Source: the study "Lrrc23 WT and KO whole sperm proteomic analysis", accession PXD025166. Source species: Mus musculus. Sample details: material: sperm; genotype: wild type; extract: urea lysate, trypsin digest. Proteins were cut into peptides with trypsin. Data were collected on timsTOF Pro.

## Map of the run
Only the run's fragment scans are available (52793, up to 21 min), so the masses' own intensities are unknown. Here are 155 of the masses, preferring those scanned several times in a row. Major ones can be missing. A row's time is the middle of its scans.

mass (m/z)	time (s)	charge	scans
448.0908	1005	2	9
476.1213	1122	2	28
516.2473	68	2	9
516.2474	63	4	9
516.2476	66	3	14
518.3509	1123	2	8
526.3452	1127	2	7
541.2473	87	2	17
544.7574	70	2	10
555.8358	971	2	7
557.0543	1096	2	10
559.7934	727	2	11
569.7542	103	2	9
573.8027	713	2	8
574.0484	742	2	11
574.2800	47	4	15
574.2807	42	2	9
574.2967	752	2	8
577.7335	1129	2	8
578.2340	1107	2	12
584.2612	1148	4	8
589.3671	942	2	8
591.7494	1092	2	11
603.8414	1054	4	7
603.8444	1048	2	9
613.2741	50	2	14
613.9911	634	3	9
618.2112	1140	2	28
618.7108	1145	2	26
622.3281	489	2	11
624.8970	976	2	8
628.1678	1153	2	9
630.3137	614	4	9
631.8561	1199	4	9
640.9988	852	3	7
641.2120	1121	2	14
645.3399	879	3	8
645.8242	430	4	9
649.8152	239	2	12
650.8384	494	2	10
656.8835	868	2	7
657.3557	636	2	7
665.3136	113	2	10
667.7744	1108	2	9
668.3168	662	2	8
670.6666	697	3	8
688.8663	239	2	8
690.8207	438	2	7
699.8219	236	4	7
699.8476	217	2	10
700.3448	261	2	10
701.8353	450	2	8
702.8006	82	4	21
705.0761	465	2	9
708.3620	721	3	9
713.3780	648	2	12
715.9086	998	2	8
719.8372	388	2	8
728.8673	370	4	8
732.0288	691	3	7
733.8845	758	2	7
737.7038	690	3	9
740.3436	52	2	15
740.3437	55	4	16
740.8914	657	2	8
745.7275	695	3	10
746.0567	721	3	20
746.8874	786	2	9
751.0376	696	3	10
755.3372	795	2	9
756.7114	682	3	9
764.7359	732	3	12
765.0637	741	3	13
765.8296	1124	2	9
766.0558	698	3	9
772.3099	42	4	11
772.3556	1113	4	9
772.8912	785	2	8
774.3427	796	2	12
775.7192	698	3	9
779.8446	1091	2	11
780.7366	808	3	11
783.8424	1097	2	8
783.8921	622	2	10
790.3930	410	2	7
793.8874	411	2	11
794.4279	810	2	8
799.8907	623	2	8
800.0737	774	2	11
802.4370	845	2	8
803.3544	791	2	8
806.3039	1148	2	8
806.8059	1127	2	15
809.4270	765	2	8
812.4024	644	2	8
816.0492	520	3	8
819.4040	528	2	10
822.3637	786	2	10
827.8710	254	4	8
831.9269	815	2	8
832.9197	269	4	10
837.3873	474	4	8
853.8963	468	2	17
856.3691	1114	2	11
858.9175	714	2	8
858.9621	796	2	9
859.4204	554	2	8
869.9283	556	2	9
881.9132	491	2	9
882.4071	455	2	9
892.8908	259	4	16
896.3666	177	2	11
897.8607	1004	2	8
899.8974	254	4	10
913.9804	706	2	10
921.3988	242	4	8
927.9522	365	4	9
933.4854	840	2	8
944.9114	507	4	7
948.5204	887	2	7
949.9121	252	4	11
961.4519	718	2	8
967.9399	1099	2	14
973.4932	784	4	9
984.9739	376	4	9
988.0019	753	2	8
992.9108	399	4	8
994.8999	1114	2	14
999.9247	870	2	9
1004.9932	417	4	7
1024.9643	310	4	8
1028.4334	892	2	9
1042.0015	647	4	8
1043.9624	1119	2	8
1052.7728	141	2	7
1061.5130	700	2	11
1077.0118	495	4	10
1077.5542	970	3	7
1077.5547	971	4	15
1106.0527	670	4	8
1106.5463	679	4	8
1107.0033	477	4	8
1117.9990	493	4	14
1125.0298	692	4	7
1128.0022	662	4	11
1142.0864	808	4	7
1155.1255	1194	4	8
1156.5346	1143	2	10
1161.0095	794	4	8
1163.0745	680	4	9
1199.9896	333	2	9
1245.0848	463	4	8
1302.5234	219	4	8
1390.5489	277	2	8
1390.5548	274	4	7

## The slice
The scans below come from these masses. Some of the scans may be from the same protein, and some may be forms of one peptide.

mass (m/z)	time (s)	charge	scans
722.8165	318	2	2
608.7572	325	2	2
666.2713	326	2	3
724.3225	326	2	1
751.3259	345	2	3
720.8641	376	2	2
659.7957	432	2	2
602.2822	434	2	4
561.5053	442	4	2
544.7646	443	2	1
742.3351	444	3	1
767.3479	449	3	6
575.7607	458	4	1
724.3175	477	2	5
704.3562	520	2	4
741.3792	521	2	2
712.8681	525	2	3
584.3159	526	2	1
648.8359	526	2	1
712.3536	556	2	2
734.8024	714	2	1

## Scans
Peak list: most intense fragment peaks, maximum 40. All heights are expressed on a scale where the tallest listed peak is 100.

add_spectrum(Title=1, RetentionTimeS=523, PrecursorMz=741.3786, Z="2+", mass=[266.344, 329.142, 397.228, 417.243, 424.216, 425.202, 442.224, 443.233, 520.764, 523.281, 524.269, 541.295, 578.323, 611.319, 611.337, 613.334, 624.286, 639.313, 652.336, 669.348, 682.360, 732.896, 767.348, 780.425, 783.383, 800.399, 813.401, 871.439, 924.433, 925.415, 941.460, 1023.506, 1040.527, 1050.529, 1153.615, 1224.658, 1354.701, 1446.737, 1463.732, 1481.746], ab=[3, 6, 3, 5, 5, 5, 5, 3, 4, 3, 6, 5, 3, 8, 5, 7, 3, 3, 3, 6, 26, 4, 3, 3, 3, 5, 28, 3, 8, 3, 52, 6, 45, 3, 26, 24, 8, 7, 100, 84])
Fragment matches: 329.142: b3; 417.243: y3; 424.216: b4-H2O; 425.202: b4-NH3; 442.224: b4; 520.764: y8^2; 523.281: b5-H2O; 524.269: b5-NH3; 541.295: b5; 611.319: y4; 652.336: b6-NH3; 669.348: b6; 682.360: y5; 783.383: b7-NH3; 800.399: b7; 813.401: y6; 871.439: b8; 924.433: y7-NH3; 941.460: y7; 1023.506: y8-NH3; 1040.527: y8; 1153.615: y9; 1224.658: y10; 1481.746: p
Leading candidate: QEALVQMAH(cam)LER
Reliability: 0.75

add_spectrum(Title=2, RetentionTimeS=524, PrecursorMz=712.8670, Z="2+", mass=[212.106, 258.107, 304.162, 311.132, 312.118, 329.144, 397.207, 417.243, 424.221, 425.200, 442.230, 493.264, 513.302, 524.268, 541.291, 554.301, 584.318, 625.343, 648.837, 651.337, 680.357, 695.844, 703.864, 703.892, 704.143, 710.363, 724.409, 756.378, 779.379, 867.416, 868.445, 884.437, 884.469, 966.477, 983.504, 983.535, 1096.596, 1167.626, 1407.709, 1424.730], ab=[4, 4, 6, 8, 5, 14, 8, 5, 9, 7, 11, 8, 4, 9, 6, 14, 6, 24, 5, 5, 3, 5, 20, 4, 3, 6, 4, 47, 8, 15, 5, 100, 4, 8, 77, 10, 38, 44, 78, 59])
Fragment matches: 258.107: b2; 304.162: y2; 311.132: b3-H2O; 312.118: b3-NH3; 329.144: b3; 417.243: y3; 424.221: b4-H2O; 425.200: b4-NH3; 442.230: b4; 513.302: a5; 524.268: b5-NH3; 541.291: b5; 554.301: y4; 584.318: y10^2; 625.343: y5; 648.837: y11^2; 651.337: b6-H2O; 703.864: p-H2O^2; 756.378: y6; 867.416: y7-NH3; 884.437: y7; 966.477: y8-NH3; 983.504: y8; 1096.596: y9; 1167.626: y10; 1424.730: p
Leading candidate: QEALVQMAHLER
Reliability: 0.99

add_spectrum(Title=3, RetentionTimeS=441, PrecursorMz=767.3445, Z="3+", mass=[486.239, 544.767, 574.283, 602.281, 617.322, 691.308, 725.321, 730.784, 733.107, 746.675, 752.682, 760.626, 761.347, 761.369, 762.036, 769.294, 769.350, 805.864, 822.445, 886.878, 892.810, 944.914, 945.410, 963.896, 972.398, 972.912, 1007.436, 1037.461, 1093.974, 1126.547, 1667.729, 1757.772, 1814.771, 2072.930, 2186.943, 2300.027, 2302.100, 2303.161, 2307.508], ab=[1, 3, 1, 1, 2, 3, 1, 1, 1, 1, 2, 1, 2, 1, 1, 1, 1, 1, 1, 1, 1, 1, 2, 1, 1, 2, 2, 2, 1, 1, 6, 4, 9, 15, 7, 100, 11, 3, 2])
Fragment matches: 544.767: y9^2; 602.281: y10^2; 617.322: y5; 691.308: y16^3; 761.347: p-H2O^3; 963.896: y15-NH3^2; 1093.974: y17^2; 1814.771: y14; 2186.943: y17; 2300.027: p
Leading candidate: LDKEFYED(cam)DDRAEAEEIR
Reliability: 0.15
Not ruled out: LDKEFYE(cam)DDDRAEAEEIR - 0.15
Same sequence; the site is what is uncertain.

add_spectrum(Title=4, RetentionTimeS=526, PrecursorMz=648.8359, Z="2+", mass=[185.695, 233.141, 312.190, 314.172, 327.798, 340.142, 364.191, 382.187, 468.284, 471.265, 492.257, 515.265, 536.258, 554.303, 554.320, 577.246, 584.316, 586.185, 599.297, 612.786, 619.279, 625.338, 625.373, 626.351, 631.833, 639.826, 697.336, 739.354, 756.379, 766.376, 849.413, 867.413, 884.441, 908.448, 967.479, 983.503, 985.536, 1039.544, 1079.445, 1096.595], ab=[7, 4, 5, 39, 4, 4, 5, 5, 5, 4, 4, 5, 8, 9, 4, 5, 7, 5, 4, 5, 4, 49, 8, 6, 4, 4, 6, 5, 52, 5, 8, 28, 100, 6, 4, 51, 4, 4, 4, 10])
Against scan 2, this peptide measures about 128.06 Da lighter. Recurring here: scan 2's y4, y5, y6, y7, y8, y9 and y10^2. Moved by the same mass: that scan's b4 to 314.172 (b3 here).
Fragment matches: 314.172: b3; 340.142: internal MAH; 492.257: y8^2; 554.303: y4; 584.316: y10^2; 625.338: y5; 639.826: p-H2O^2; 739.354: y6-NH3; 756.379: y6; 867.413: y7-NH3; 884.441: y7; 983.503: y8; 1096.595: y9
Leading candidate: EALVQMAHLER
Reliability: 0.99

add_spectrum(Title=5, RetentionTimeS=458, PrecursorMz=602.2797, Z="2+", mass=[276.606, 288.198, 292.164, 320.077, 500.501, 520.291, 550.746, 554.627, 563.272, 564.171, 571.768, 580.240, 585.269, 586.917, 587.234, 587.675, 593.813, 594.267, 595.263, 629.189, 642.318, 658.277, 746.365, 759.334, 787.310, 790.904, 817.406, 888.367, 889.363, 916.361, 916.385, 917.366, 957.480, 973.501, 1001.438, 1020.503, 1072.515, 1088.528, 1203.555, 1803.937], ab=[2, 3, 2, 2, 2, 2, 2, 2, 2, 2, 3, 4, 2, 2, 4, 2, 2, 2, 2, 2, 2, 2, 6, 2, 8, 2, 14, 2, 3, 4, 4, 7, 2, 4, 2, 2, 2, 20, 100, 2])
Fragment matches: 288.198: y2; 587.234: b5; 658.277: b6; 746.365: y6; 817.406: y7; 888.367: a8; 916.361: b8; 973.501: y8; 1088.528: y9; 1203.555: p
Leading candidate: DDRAEAEEIR
Reliability: 0.99

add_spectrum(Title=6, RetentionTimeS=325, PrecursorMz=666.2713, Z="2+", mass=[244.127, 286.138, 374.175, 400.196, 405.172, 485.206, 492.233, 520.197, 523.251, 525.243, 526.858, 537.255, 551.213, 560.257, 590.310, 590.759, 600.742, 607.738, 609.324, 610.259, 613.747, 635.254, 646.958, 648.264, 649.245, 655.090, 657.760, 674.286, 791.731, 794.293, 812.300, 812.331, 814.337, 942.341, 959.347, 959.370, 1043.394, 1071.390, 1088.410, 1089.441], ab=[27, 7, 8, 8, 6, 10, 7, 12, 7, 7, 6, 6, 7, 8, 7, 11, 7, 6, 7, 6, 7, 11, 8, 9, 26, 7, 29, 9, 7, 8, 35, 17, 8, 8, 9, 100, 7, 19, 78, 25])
Fragment matches: 244.127: b2; 405.172: y3; 520.197: y4; 649.245: y5; 657.760: p-NH3^2; 794.293: y6-H2O; 812.300: y6; 812.331: b6; 942.341: y7-NH3; 959.370: y7; 1071.390: y8-NH3; 1088.410: y8
Leading candidate: DKEFYEDDDR
Reliability: 0.99

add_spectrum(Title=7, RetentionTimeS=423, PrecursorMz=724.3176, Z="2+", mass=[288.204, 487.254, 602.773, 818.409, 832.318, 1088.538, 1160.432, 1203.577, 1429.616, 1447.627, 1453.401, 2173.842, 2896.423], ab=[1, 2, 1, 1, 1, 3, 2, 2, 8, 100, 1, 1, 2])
Against scan 5, this peptide measures about 244.08 Da heavier. Shared peaks include that scan's y2 and y9. Moved by the same mass: that scan's b8 to 1160.432 (b10 here).
Fragment matches: 288.204: y2; 487.254: y8^2; 1088.538: y9; 1160.432: b10; 1203.577: y10; 1447.627: p
Leading candidate: EDDDRAEAEEIR
Reliability: 0.90

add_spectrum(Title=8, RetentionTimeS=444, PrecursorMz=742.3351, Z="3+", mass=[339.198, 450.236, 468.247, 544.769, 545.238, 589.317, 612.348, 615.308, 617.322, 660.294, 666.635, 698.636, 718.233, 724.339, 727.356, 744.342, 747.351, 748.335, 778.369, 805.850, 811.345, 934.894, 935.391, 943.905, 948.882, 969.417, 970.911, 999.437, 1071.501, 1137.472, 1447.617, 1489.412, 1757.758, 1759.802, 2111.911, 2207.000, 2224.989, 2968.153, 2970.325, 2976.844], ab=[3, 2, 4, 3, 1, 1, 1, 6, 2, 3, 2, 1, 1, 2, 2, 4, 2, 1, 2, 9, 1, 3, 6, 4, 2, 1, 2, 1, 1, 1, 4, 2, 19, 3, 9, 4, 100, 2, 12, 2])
Fragment matches: 339.198: b3; 450.236: b4-H2O; 468.247: b4; 544.769: y9^2; 615.308: b5; 617.322: y5; 778.369: b6; 805.850: y13^2; 934.894: y15-H2O^2; 935.391: y15-NH3^2; 943.905: y15^2; 969.417: b16^2; 999.437: y16-NH3^2; 1071.501: y9-NH3; 1137.472: b9; 1447.617: y12; 1757.758: y14; 2111.911: y17; 2224.989: p
Leading candidate: LD(-h2o)KEFYEDDDRAEAEEIR
Reliability: 0.30
Not ruled out: LDKE(-h2o)FYEDDDRAEAEEIR - 0.05
Same sequence; the site is what is uncertain.

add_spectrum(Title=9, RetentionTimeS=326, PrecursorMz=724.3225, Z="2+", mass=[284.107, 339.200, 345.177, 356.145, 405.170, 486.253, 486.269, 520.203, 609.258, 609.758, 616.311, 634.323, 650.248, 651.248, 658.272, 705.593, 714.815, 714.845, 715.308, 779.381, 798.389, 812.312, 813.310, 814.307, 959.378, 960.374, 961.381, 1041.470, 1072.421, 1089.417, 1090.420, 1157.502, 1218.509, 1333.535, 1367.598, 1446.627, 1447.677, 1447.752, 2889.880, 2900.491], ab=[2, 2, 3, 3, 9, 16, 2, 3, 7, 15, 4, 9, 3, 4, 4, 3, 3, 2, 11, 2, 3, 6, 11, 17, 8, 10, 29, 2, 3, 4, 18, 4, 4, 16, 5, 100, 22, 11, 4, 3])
Fragment matches: 339.200: b3-H2O; 405.170: y3; 486.253: b4; 520.203: y4; 812.312: y6; 813.310: y6 13C; 814.307: y6 13C2; 959.378: y7; 960.374: y7 13C; 961.381: y7 13C2
Leading candidate: LDKEFYEDDDR picked at isotope +3
Reliability: 0.75

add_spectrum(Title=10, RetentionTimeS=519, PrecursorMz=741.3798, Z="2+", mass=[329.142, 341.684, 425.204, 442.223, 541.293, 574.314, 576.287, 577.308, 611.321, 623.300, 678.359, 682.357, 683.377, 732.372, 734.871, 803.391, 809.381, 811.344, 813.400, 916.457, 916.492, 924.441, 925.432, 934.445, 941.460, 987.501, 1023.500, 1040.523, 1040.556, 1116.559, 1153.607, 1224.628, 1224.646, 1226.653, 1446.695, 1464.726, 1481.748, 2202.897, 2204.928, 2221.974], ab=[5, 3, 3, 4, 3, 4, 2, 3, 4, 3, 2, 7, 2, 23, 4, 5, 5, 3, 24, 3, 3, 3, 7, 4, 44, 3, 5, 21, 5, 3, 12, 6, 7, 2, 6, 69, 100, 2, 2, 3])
Relative to scan 2, this peptide measures about 57.03 Da heavier. Shared peaks include that scan's b3, b4 and b5. Moved by the same mass: that scan's y4 to 611.321, y5 to 682.357, y6 to 813.400, y7 to 941.460, y8 to 1040.523.
Fragment matches: 329.142: b3; 425.204: b4-NH3; 442.223: b4; 541.293: b5; 577.308: y9^2; 611.321: y4; 682.357: y5; 732.372: p-H2O^2; 813.400: y6; 924.441: y7-NH3; 941.460: y7; 1023.500: y8-NH3; 1040.523: y8; 1153.607: y9; 1224.646: y10; 1481.748: p
Leading candidate: QEALVQMAH(cam)LER
Reliability: 0.55
Not ruled out: QEALVQMAHLE(cam)R - 0.20
Same sequence; the site is what is uncertain.

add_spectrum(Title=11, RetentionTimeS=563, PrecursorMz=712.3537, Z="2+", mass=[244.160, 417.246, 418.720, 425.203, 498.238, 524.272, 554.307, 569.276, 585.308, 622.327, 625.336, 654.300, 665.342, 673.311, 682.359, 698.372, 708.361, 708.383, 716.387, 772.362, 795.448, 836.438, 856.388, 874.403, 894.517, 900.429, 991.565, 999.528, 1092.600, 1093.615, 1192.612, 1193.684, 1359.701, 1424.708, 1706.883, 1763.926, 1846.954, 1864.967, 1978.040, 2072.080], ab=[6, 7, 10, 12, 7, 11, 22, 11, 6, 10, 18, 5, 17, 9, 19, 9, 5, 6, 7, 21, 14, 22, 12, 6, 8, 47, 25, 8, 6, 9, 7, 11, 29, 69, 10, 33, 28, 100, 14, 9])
Compared with scan 2, the neutral mass is about 1.03 Da lighter. Shared peaks include that scan's y3, y4 and y5.
Fragment matches: 417.246: y3; 425.203: b4; 524.272: b5; 554.307: y4; 625.336: y5; 708.383: y6-CH4SO; 836.438: y7-CH4SO; 900.429: y7
Leading candidate: (pyro)-QEALVQM(ox)AHLER
Reliability: 0.90

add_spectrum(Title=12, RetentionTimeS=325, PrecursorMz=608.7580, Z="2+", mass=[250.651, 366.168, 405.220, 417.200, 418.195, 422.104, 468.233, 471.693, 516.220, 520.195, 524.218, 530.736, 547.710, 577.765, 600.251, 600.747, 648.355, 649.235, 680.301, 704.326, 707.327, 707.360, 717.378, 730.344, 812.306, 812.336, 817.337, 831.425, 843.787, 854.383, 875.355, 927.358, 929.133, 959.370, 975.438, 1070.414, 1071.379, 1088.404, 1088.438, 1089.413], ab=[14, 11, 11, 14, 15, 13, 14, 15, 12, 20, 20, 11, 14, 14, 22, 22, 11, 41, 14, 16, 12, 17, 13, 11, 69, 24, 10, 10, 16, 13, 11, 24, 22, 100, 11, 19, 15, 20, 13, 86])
Compared with scan 6, this peptide measures about 115.03 Da lighter. Recurring here: scan 6's y4, y5, y6, y7 and y8.
Fragment matches: 405.220: b3; 520.195: y4; 600.251: p-NH3^2; 600.747: p-NH3^2 13C; 649.235: y5; 680.301: b5-NH3; 812.306: y6; 812.336: b6; 927.358: b7; 959.370: y7; 1070.414: y8-H2O; 1071.379: y8-NH3; 1088.404: y8
Leading candidate: KEFYEDDDR
Reliability: 0.99

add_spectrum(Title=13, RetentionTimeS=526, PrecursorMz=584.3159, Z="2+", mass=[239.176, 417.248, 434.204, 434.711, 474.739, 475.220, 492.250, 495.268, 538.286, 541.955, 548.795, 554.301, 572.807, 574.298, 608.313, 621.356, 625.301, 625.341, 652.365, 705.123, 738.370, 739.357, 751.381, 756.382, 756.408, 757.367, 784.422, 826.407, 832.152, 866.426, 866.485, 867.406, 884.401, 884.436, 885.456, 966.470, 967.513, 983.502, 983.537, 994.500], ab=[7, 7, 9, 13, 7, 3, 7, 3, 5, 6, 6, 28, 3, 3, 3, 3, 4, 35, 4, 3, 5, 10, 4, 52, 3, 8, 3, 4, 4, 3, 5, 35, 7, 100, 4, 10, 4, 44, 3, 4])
Compared with scan 4, this peptide measures about 129.04 Da lighter. Recurring here: scan 4's y4, y5, y6, y7, y8 and y8^2.
Fragment matches: 417.248: y3; 434.204: y7-NH3^2; 492.250: y8^2; 548.795: y9^2; 554.301: y4; 608.313: y5-NH3; 625.341: y5; 738.370: y6-H2O; 739.357: y6-NH3; 751.381: b7; 756.382: y6; 866.426: y7-H2O; 867.406: y7-NH3; 884.436: y7; 966.470: y8-NH3; 983.502: y8
Leading candidate: ALVQMAHLER
Reliability: 0.99

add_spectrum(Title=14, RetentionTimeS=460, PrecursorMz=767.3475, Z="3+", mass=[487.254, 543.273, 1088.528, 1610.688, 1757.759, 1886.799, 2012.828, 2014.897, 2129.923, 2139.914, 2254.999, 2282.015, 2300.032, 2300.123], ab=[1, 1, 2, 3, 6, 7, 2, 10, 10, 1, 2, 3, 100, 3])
Fragment matches: 487.254: y8^2; 543.273: b4; 1088.528: y9; 1610.688: y13; 1757.759: y14; 1886.799: y15; 2012.828: b16; 2014.897: y16; 2129.923: y17; 2300.032: p
Leading candidate: (cam)-LDKEFYEDDDRAEAEEIR
Reliability: 0.40

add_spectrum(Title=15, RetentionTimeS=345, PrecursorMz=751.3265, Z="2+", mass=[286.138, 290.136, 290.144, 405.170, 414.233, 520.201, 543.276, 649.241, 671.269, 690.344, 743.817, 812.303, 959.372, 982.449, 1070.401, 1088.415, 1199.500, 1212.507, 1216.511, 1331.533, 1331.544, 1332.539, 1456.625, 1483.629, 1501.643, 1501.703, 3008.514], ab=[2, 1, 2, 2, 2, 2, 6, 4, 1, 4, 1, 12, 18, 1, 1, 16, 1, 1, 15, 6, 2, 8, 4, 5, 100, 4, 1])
Against scan 6, this peptide measures about 170.11 Da heavier. The peaks in common include scan 6's y3, y4, y5, y6, y7 and y8. Shifted by that mass: scan 6's b2 to 414.233 (b3 here), b6 to 982.449 (b7 here).
Fragment matches: 286.138: b2; 290.144: y2; 405.170: y3; 414.233: b3; 520.201: y4; 543.276: b4; 649.241: y5; 690.344: b5; 812.303: y6; 959.372: y7; 982.449: b7; 1070.401: y8-H2O; 1088.415: y8; 1212.507: b9; 1216.511: y9; 1331.533: y10; 1332.539: y10 13C; 1501.643: p
Leading candidate: (cam)-LDKEFYEDDDR
Reliability: 0.85

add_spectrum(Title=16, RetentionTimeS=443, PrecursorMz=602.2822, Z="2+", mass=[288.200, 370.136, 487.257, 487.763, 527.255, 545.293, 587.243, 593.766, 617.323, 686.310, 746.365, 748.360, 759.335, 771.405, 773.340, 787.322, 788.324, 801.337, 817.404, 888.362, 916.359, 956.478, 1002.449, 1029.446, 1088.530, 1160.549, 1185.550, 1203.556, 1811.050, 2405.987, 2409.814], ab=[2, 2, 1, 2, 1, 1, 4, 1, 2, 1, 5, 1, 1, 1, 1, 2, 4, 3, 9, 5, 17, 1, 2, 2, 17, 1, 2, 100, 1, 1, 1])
Same precursor as scan 5 and at about the same time. The peaks in common include that scan's b5, b8, y2, y6, y7 and y9.
Fragment matches: 288.200: y2; 370.136: b3-NH3; 487.257: y8^2; 587.243: b5; 593.766: p-NH3^2; 617.323: y5; 746.365: y6; 787.322: b7; 817.404: y7; 888.362: a8; 916.359: b8; 956.478: y8-NH3; 1029.446: b9; 1088.530: y9; 1203.556: p
Leading candidate: DDRAEAEEIR
Reliability: 0.99

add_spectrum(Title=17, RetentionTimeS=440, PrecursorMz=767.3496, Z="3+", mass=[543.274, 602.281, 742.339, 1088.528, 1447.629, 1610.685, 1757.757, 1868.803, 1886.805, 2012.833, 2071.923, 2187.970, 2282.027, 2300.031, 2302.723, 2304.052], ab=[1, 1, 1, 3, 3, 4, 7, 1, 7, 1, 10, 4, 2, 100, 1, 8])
Fragment matches: 543.274: b4; 602.281: y10^2; 1088.528: y9; 1447.629: y12; 1610.685: y13; 1757.757: y14; 1868.803: y15-H2O; 1886.805: y15; 2012.833: b16; 2300.031: p
Leading candidate: (cam)-LDKEFYEDDDRAEAEEIR
Reliability: 0.35

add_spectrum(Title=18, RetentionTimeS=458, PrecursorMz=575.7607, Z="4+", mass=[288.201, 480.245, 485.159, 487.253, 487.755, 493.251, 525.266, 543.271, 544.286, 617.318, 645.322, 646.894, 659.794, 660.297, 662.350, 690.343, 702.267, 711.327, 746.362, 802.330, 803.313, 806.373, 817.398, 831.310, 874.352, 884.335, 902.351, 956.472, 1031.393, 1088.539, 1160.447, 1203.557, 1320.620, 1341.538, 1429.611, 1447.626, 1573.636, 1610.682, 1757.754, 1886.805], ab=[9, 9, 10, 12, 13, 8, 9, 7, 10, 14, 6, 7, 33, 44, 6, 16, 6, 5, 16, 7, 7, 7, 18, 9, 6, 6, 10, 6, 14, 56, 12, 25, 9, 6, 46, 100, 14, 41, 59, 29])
Compared with scan 15, the neutral mass is about 798.38 Da heavier. Recurring here: scan 15's b4 and b5. Moved by the same mass: scan 15's y2 to 1088.539 (y9 here), y3 to 1203.557 (y10 here), y5 to 1447.626 (y12 here), y6 to 1610.682 (y13 here), y7 to 1757.754 (y14 here).
Fragment matches: 288.201: y2; 487.253: y8^2; 487.755: y8^2 13C; 525.266: b4-H2O; 543.271: b4; 617.318: y5; 659.794: y11^2; 660.297: y11^2 13C; 662.350: a5; 690.343: b5; 746.362: y6; 817.398: y7; 956.472: y8-NH3; 1088.539: y9; 1203.557: y10; 1429.611: y12-H2O; 1447.626: y12; 1610.682: y13; 1757.754: y14; 1886.805: y15
Leading candidate: (cam)-LDKEFYEDDDRAEAEEIR
Reliability: 0.60
Not ruled out: LD(cam)KEFYEDDDRAEAEEIR - 0.05
Same sequence; the site is what is uncertain.

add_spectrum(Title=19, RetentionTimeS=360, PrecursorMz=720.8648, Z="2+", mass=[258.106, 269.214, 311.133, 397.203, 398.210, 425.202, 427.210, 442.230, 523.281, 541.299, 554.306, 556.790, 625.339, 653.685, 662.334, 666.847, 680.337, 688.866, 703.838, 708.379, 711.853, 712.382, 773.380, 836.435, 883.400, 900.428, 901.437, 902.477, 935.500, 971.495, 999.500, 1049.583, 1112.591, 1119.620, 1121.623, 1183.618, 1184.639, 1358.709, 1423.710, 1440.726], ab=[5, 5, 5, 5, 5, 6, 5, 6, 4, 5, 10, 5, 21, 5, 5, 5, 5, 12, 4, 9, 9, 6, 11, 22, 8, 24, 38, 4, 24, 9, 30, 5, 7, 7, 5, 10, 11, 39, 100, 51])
Relative to scan 2, this peptide measures about 16.00 Da heavier. Shared peaks include scan 2's b2, b4, b5, y4 and y5. Shifted by that mass: that scan's y7 to 900.428, y8 to 999.500, y9 to 1112.591, y10 to 1183.618.
Fragment matches: 258.106: b2; 311.133: b3-H2O; 425.202: b4-NH3; 442.230: b4; 523.281: b5-H2O; 541.299: b5; 554.306: y4; 556.790: y9^2; 625.339: y5; 688.866: p-CH4SO^2; 708.379: y6-CH4SO; 711.853: p-H2O^2; 836.435: y7-CH4SO; 883.400: y7-NH3; 900.428: y7; 935.500: y8-CH4SO; 999.500: y8; 1112.591: y9; 1119.620: y10-CH4SO; 1183.618: y10; 1440.726: p
Leading candidate: QEALVQM(ox)AHLER
Reliability: 0.99

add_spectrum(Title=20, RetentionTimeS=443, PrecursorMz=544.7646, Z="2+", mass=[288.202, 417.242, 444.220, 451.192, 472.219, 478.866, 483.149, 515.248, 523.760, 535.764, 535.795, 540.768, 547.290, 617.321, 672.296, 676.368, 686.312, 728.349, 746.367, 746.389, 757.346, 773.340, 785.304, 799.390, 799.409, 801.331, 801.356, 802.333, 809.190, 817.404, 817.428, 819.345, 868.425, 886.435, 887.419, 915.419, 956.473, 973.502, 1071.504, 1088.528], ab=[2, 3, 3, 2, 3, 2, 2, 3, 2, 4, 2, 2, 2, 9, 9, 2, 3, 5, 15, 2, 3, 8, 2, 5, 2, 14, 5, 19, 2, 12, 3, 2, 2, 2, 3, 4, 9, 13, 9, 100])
Relative to scan 5, the neutral mass is about 115.03 Da lighter. Shared peaks include scan 5's y2, y6, y7 and y8. Shifted by that mass: scan 5's b8 to 801.331 (b7 here).
Fragment matches: 288.202: y2; 417.242: y3; 444.220: a4; 472.219: b4; 535.764: p-H2O^2; 617.321: y5; 672.296: b6; 728.349: y6-H2O; 746.367: y6; 773.340: a7; 799.390: y7-H2O; 801.331: b7; 817.404: y7; 956.473: y8-NH3; 973.502: y8; 1088.528: p
Leading candidate: DRAEAEEIR
Reliability: 0.99

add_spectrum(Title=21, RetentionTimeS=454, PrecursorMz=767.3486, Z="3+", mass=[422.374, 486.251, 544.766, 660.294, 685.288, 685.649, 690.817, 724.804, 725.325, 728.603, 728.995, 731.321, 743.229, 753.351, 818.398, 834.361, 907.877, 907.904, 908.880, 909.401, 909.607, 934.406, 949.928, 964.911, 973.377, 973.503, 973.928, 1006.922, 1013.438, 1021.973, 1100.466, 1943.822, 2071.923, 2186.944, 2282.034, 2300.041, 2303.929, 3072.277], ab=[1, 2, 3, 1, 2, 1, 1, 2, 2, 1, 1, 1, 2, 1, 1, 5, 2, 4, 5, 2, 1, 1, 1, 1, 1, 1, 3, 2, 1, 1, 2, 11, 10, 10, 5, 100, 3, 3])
Fragment matches: 486.251: b4; 544.766: y9^2; 834.361: y13^2; 907.904: y14^2; 973.503: y8; 1006.922: b16^2; 1943.822: y15; 2071.923: y16; 2186.944: y17; 2300.041: p
Leading candidate: LDKEFYED(cam)DDRAEAEEIR
Reliability: 0.15
Not ruled out: LDKEFYE(cam)DDDRAEAEEIR - 0.10; LDKEFYEDD(cam)DRAEAEEIR - 0.10
Same sequence; the site is what is uncertain.

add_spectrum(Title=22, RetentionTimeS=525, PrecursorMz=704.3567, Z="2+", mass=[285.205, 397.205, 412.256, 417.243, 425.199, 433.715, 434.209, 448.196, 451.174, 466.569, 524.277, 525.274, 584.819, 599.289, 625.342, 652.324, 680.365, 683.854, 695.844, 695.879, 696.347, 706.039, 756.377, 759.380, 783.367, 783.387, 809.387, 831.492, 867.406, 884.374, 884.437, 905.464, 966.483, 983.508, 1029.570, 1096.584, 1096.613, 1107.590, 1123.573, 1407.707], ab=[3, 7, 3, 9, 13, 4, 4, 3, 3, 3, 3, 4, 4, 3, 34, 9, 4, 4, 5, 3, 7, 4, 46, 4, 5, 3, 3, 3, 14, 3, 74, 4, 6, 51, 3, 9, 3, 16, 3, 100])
Compared with scan 11, the neutral mass is about 15.99 Da lighter. The peaks in common include that scan's b4, b5, y3 and y5. Shifted by that mass: scan 11's y7 to 884.437.
Fragment matches: 397.205: a4; 412.256: internal ALVQ; 417.243: y3; 425.199: b4; 433.715: y7-H2O^2; 434.209: y7-NH3^2; 524.277: b5; 625.342: y5; 652.324: b6; 695.844: p-NH3^2; 696.347: p-NH3^2 13C; 756.377: y6; 783.367: b7; 867.406: y7-NH3; 884.437: y7; 966.483: y8-NH3; 983.508: y8; 1096.584: y9
Leading candidate: (pyro)-QEALVQMAHLER
Reliability: 0.99

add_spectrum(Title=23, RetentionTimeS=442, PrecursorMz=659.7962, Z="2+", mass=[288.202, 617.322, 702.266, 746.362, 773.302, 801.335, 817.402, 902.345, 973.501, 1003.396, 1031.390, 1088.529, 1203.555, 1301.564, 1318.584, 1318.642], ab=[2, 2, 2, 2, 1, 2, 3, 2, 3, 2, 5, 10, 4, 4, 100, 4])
Relative to scan 16, this peptide measures about 115.03 Da heavier. The peaks in common include that scan's y2, y5, y6, y7 and y9. Moved by the same mass: scan 16's b5 to 702.266 (b6 here), b7 to 902.345 (b8 here), b8 to 1031.390 (b9 here).
Fragment matches: 288.202: y2; 617.322: y5; 702.266: b6; 746.362: y6; 773.302: b7; 817.402: y7; 902.345: b8; 973.501: y8; 1003.396: a9; 1031.390: b9; 1088.529: y9; 1203.555: y10; 1318.584: p
Leading candidate: DDDRAEAEEIR
Reliability: 0.99

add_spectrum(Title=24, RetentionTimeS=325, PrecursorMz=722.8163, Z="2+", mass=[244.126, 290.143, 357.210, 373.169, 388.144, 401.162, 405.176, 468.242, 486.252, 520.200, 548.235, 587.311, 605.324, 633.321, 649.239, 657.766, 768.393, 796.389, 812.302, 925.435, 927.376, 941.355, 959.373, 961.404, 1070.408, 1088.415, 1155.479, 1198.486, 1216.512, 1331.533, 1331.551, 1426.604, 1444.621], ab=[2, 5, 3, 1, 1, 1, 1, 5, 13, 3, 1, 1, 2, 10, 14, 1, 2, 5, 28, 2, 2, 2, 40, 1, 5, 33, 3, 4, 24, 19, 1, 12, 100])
Relative to scan 15, the neutral mass is about 57.02 Da lighter. The peaks in common include that scan's y3, y4, y5, y6, y7, y8, y9 and y10. Shifted by that mass: that scan's b3 to 357.210, b4 to 486.252, b5 to 633.321, b7 to 925.435, b9 to 1155.479.
Fragment matches: 244.126: internal DK; 290.143: y2; 357.210: b3; 373.169: internal DKE; 388.144: y3-NH3; 405.176: y3; 468.242: b4-H2O; 486.252: b4; 520.200: y4; 605.324: a5; 633.321: b5; 649.239: y5; 657.766: y10-NH3^2; 768.393: a6; 796.389: b6; 812.302: y6; 925.435: b7; 941.355: y7-H2O; 959.373: y7; 1070.408: y8-H2O; 1088.415: y8; 1155.479: b9; 1198.486: y9-H2O; 1216.512: y9; 1331.533: y10; 1444.621: p
Leading candidate: LDKEFYEDDDR
Reliability: 0.99

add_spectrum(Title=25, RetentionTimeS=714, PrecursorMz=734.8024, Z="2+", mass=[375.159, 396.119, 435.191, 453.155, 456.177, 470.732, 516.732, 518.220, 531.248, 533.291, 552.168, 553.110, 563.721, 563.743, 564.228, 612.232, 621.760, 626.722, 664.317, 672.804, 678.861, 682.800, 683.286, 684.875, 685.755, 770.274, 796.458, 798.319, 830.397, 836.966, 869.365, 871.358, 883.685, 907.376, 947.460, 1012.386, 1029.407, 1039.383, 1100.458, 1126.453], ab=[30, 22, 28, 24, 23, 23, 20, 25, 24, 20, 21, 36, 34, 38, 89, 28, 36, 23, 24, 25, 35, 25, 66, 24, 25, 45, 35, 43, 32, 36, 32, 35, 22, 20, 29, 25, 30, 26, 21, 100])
Fragment matches: 435.191: y7^2; 563.721: y9^2; 612.232: y10-NH3^2; 683.286: y5; 798.319: y6; 869.365: y7; 1012.386: y8-NH3; 1029.407: y8; 1126.453: y9
Leading candidate: LDNPC(cam)ADETDYR
Reliability: 0.75

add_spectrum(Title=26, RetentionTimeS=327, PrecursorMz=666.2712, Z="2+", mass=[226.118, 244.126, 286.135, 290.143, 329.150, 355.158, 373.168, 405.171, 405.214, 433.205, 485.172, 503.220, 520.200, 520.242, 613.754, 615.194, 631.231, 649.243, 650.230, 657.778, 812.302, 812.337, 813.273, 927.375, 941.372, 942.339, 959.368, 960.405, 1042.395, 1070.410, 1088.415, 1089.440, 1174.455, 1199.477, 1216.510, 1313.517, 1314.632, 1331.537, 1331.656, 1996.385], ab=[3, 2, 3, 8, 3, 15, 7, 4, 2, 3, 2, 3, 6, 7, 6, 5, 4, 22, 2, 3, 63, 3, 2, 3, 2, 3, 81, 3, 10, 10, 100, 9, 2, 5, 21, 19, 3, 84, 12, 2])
The same precursor as scan 6 and at about the same time. Shared peaks include scan 6's b2, b6, y3, y4, y5, y6, y7 and y8.
Fragment matches: 226.118: b2-H2O; 244.126: b2; 290.143: y2; 355.158: b3-H2O; 373.168: b3; 405.171: y3; 405.214: internal KEF; 503.220: b4-NH3; 520.200: y4; 520.242: b4; 631.231: y5-H2O; 649.243: y5; 812.302: y6; 812.337: b6; 927.375: b7; 941.372: y7-H2O; 942.339: y7-NH3; 959.368: y7; 1042.395: b8; 1070.410: y8-H2O; 1088.415: y8; 1199.477: y9-NH3; 1216.510: y9; 1331.537: p
Leading candidate: DKEFYEDDDR
Reliability: 0.99

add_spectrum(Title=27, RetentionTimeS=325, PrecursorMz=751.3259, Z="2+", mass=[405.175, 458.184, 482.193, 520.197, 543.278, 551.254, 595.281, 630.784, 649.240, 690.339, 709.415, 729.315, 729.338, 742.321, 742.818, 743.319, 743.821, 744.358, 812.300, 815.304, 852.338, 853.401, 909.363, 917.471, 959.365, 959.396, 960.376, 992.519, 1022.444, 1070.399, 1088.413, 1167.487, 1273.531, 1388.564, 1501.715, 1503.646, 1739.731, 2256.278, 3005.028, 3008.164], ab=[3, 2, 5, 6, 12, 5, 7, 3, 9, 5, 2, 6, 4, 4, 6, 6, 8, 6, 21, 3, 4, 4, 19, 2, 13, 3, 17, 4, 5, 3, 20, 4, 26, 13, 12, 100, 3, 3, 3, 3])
Same precursor as scan 15 and at about the same time. A modification may sit on another residue here, which would move the fragments between the two sites. Recurring here: scan 15's b4, b5, y3, y4, y5, y6, y7 and y8.
Fragment matches: 405.175: y3; 520.197: y4; 543.278: b4; 649.240: y5; 690.339: b5; 742.321: p-H2O^2; 742.818: p-NH3^2; 743.319: p-NH3^2 13C; 743.821: p-NH3^2 13C2; 812.300: y6; 853.401: b6; 959.365: y7; 1070.399: y8-H2O; 1088.413: y8; 1273.531: y9; 1388.564: y10
Leading candidate: LDK(cam)EFYEDDDR
Reliability: 0.60
Not ruled out: (cam)-LDKEFYEDDDR - 0.10
Same sequence; the site is what is uncertain.

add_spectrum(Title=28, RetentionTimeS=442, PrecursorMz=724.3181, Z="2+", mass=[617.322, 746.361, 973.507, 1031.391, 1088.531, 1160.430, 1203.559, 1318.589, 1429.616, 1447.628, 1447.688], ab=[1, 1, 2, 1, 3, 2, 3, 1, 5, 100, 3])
The same precursor as scan 7 and at about the same time. Recurring here: scan 7's b10, y9 and y10.
Fragment matches: 617.322: y5; 746.361: y6; 973.507: y8; 1031.391: b9; 1088.531: y9; 1160.430: b10; 1203.559: y10; 1318.589: y11; 1447.628: p
Leading candidate: EDDDRAEAEEIR
Reliability: 0.90

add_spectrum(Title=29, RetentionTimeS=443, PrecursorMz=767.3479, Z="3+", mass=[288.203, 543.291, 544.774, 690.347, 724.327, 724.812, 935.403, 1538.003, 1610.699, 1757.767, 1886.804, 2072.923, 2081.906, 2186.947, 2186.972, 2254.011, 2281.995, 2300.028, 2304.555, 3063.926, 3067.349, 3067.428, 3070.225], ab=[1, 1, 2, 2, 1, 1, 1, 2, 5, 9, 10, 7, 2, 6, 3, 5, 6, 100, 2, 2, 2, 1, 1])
Fragment matches: 288.203: y2; 544.774: y9^2; 690.347: b5; 724.327: y12^2; 935.403: y15-NH3^2; 1610.699: y13; 1757.767: y14; 1886.804: y15; 2300.028: p
Leading candidate: (cam)-LDKEFYEDDDRAEAEEIR
Reliability: 0.35

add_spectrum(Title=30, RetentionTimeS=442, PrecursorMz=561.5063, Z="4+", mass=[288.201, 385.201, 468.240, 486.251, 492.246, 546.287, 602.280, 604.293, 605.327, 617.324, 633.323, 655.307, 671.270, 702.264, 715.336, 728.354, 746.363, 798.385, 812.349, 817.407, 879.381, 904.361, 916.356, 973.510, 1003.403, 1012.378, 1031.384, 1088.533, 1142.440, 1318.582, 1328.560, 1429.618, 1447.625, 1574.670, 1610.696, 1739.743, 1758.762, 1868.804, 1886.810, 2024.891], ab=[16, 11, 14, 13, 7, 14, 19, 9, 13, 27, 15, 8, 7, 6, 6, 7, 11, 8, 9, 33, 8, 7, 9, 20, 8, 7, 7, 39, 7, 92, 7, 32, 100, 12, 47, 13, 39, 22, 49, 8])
Relative to scan 28, the neutral mass is about 795.37 Da heavier. Recurring here: scan 28's y5, y6, y8, y9 and y11.
Fragment matches: 288.201: y2; 468.240: b4-H2O; 486.251: b4; 546.287: y4; 602.280: y10^2; 605.327: a5; 617.324: y5; 633.323: b5; 728.354: y6-H2O; 746.363: y6; 817.407: y7; 879.381: y14^2; 973.510: y8; 1088.533: y9; 1318.582: y11; 1429.618: y12-H2O; 1447.625: y12; 1610.696: y13; 1739.743: y14-H2O; 1868.804: y15-H2O; 1886.810: y15
Leading candidate: LDKEFYEDDDRAEAEEIR
Reliability: 0.99

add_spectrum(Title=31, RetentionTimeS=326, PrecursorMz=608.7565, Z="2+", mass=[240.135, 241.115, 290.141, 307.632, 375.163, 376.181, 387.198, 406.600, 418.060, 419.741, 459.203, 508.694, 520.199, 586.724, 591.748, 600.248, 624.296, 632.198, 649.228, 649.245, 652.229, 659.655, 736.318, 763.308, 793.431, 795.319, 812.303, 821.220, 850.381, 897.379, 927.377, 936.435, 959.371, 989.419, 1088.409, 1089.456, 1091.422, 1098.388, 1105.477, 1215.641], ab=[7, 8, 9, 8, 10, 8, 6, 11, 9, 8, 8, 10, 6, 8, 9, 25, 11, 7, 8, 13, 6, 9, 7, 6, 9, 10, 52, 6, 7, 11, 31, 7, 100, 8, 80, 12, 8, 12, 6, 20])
Same precursor as scan 12 and at about the same time. Recurring here: that scan's b7, y4, y5, y6, y7 and y8.
Fragment matches: 240.135: b2-H2O; 241.115: b2-NH3; 290.141: y2; 387.198: b3-H2O; 520.199: y4; 600.248: p-NH3^2; 649.245: y5; 795.319: b6-NH3; 812.303: y6; 927.377: b7; 959.371: y7; 1088.409: y8
Leading candidate: KEFYEDDDR
Reliability: 0.99

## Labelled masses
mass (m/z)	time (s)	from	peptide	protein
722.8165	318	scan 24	LDKEFYEDDDR	Lrrc23
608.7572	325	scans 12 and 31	KEFYEDDDR	Lrrc23
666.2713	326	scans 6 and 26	DKEFYEDDDR	Lrrc23
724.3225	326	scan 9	LDKEFYEDDDR picked at isotope +3 (uncertain)	Lrrc23, if the peptide is right
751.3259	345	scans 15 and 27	(cam)-LDKEFYEDDDR	Lrrc23
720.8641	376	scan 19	QEALVQM(ox)AHLER	Lrrc23
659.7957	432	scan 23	DDDRAEAEEIR	Lrrc23
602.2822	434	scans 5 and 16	DDRAEAEEIR	Lrrc23
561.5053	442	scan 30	LDKEFYEDDDRAEAEEIR	Lrrc23
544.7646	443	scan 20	DRAEAEEIR	Lrrc23
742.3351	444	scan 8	LD(-h2o)KEFYEDDDRAEAEEIR (only a guess)	Lrrc23, if the peptide is right
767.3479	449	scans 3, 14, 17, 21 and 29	(cam)-LDKEFYEDDDRAEAEEIR (only a guess)	Lrrc23, if the peptide is right
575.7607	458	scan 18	(cam)-LDKEFYEDDDRAEAEEIR (uncertain)	Lrrc23, if the peptide is right
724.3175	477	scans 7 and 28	EDDDRAEAEEIR	Lrrc23
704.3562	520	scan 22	(pyro)-QEALVQMAHLER	Lrrc23
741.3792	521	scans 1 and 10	QEALVQMAH(cam)LER (uncertain)	Lrrc23, if the peptide is right
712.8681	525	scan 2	QEALVQMAHLER	Lrrc23
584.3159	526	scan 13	ALVQMAHLER	Lrrc23
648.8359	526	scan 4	EALVQMAHLER	Lrrc23
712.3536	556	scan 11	(pyro)-QEALVQM(ox)AHLER	Lrrc23
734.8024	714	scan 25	LDNPC(cam)ADETDYR (uncertain)	Lrrc23, if the peptide is right

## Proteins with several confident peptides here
- Scans 2, 4, 5, 6, 7, 11, 12, 13, 15, 16, 19, 20, 22, 23, 24, 26, 28, 30 and 31: 11 peptides of Leucine-rich repeat-containing protein 23 (Lrrc23, O35125). These scans cover residues 287-316 of its 340 residues. Scans 1, 3, 8, 9, 10, 14, 17, 18, 21, 25, 27 and 29 may belong here too.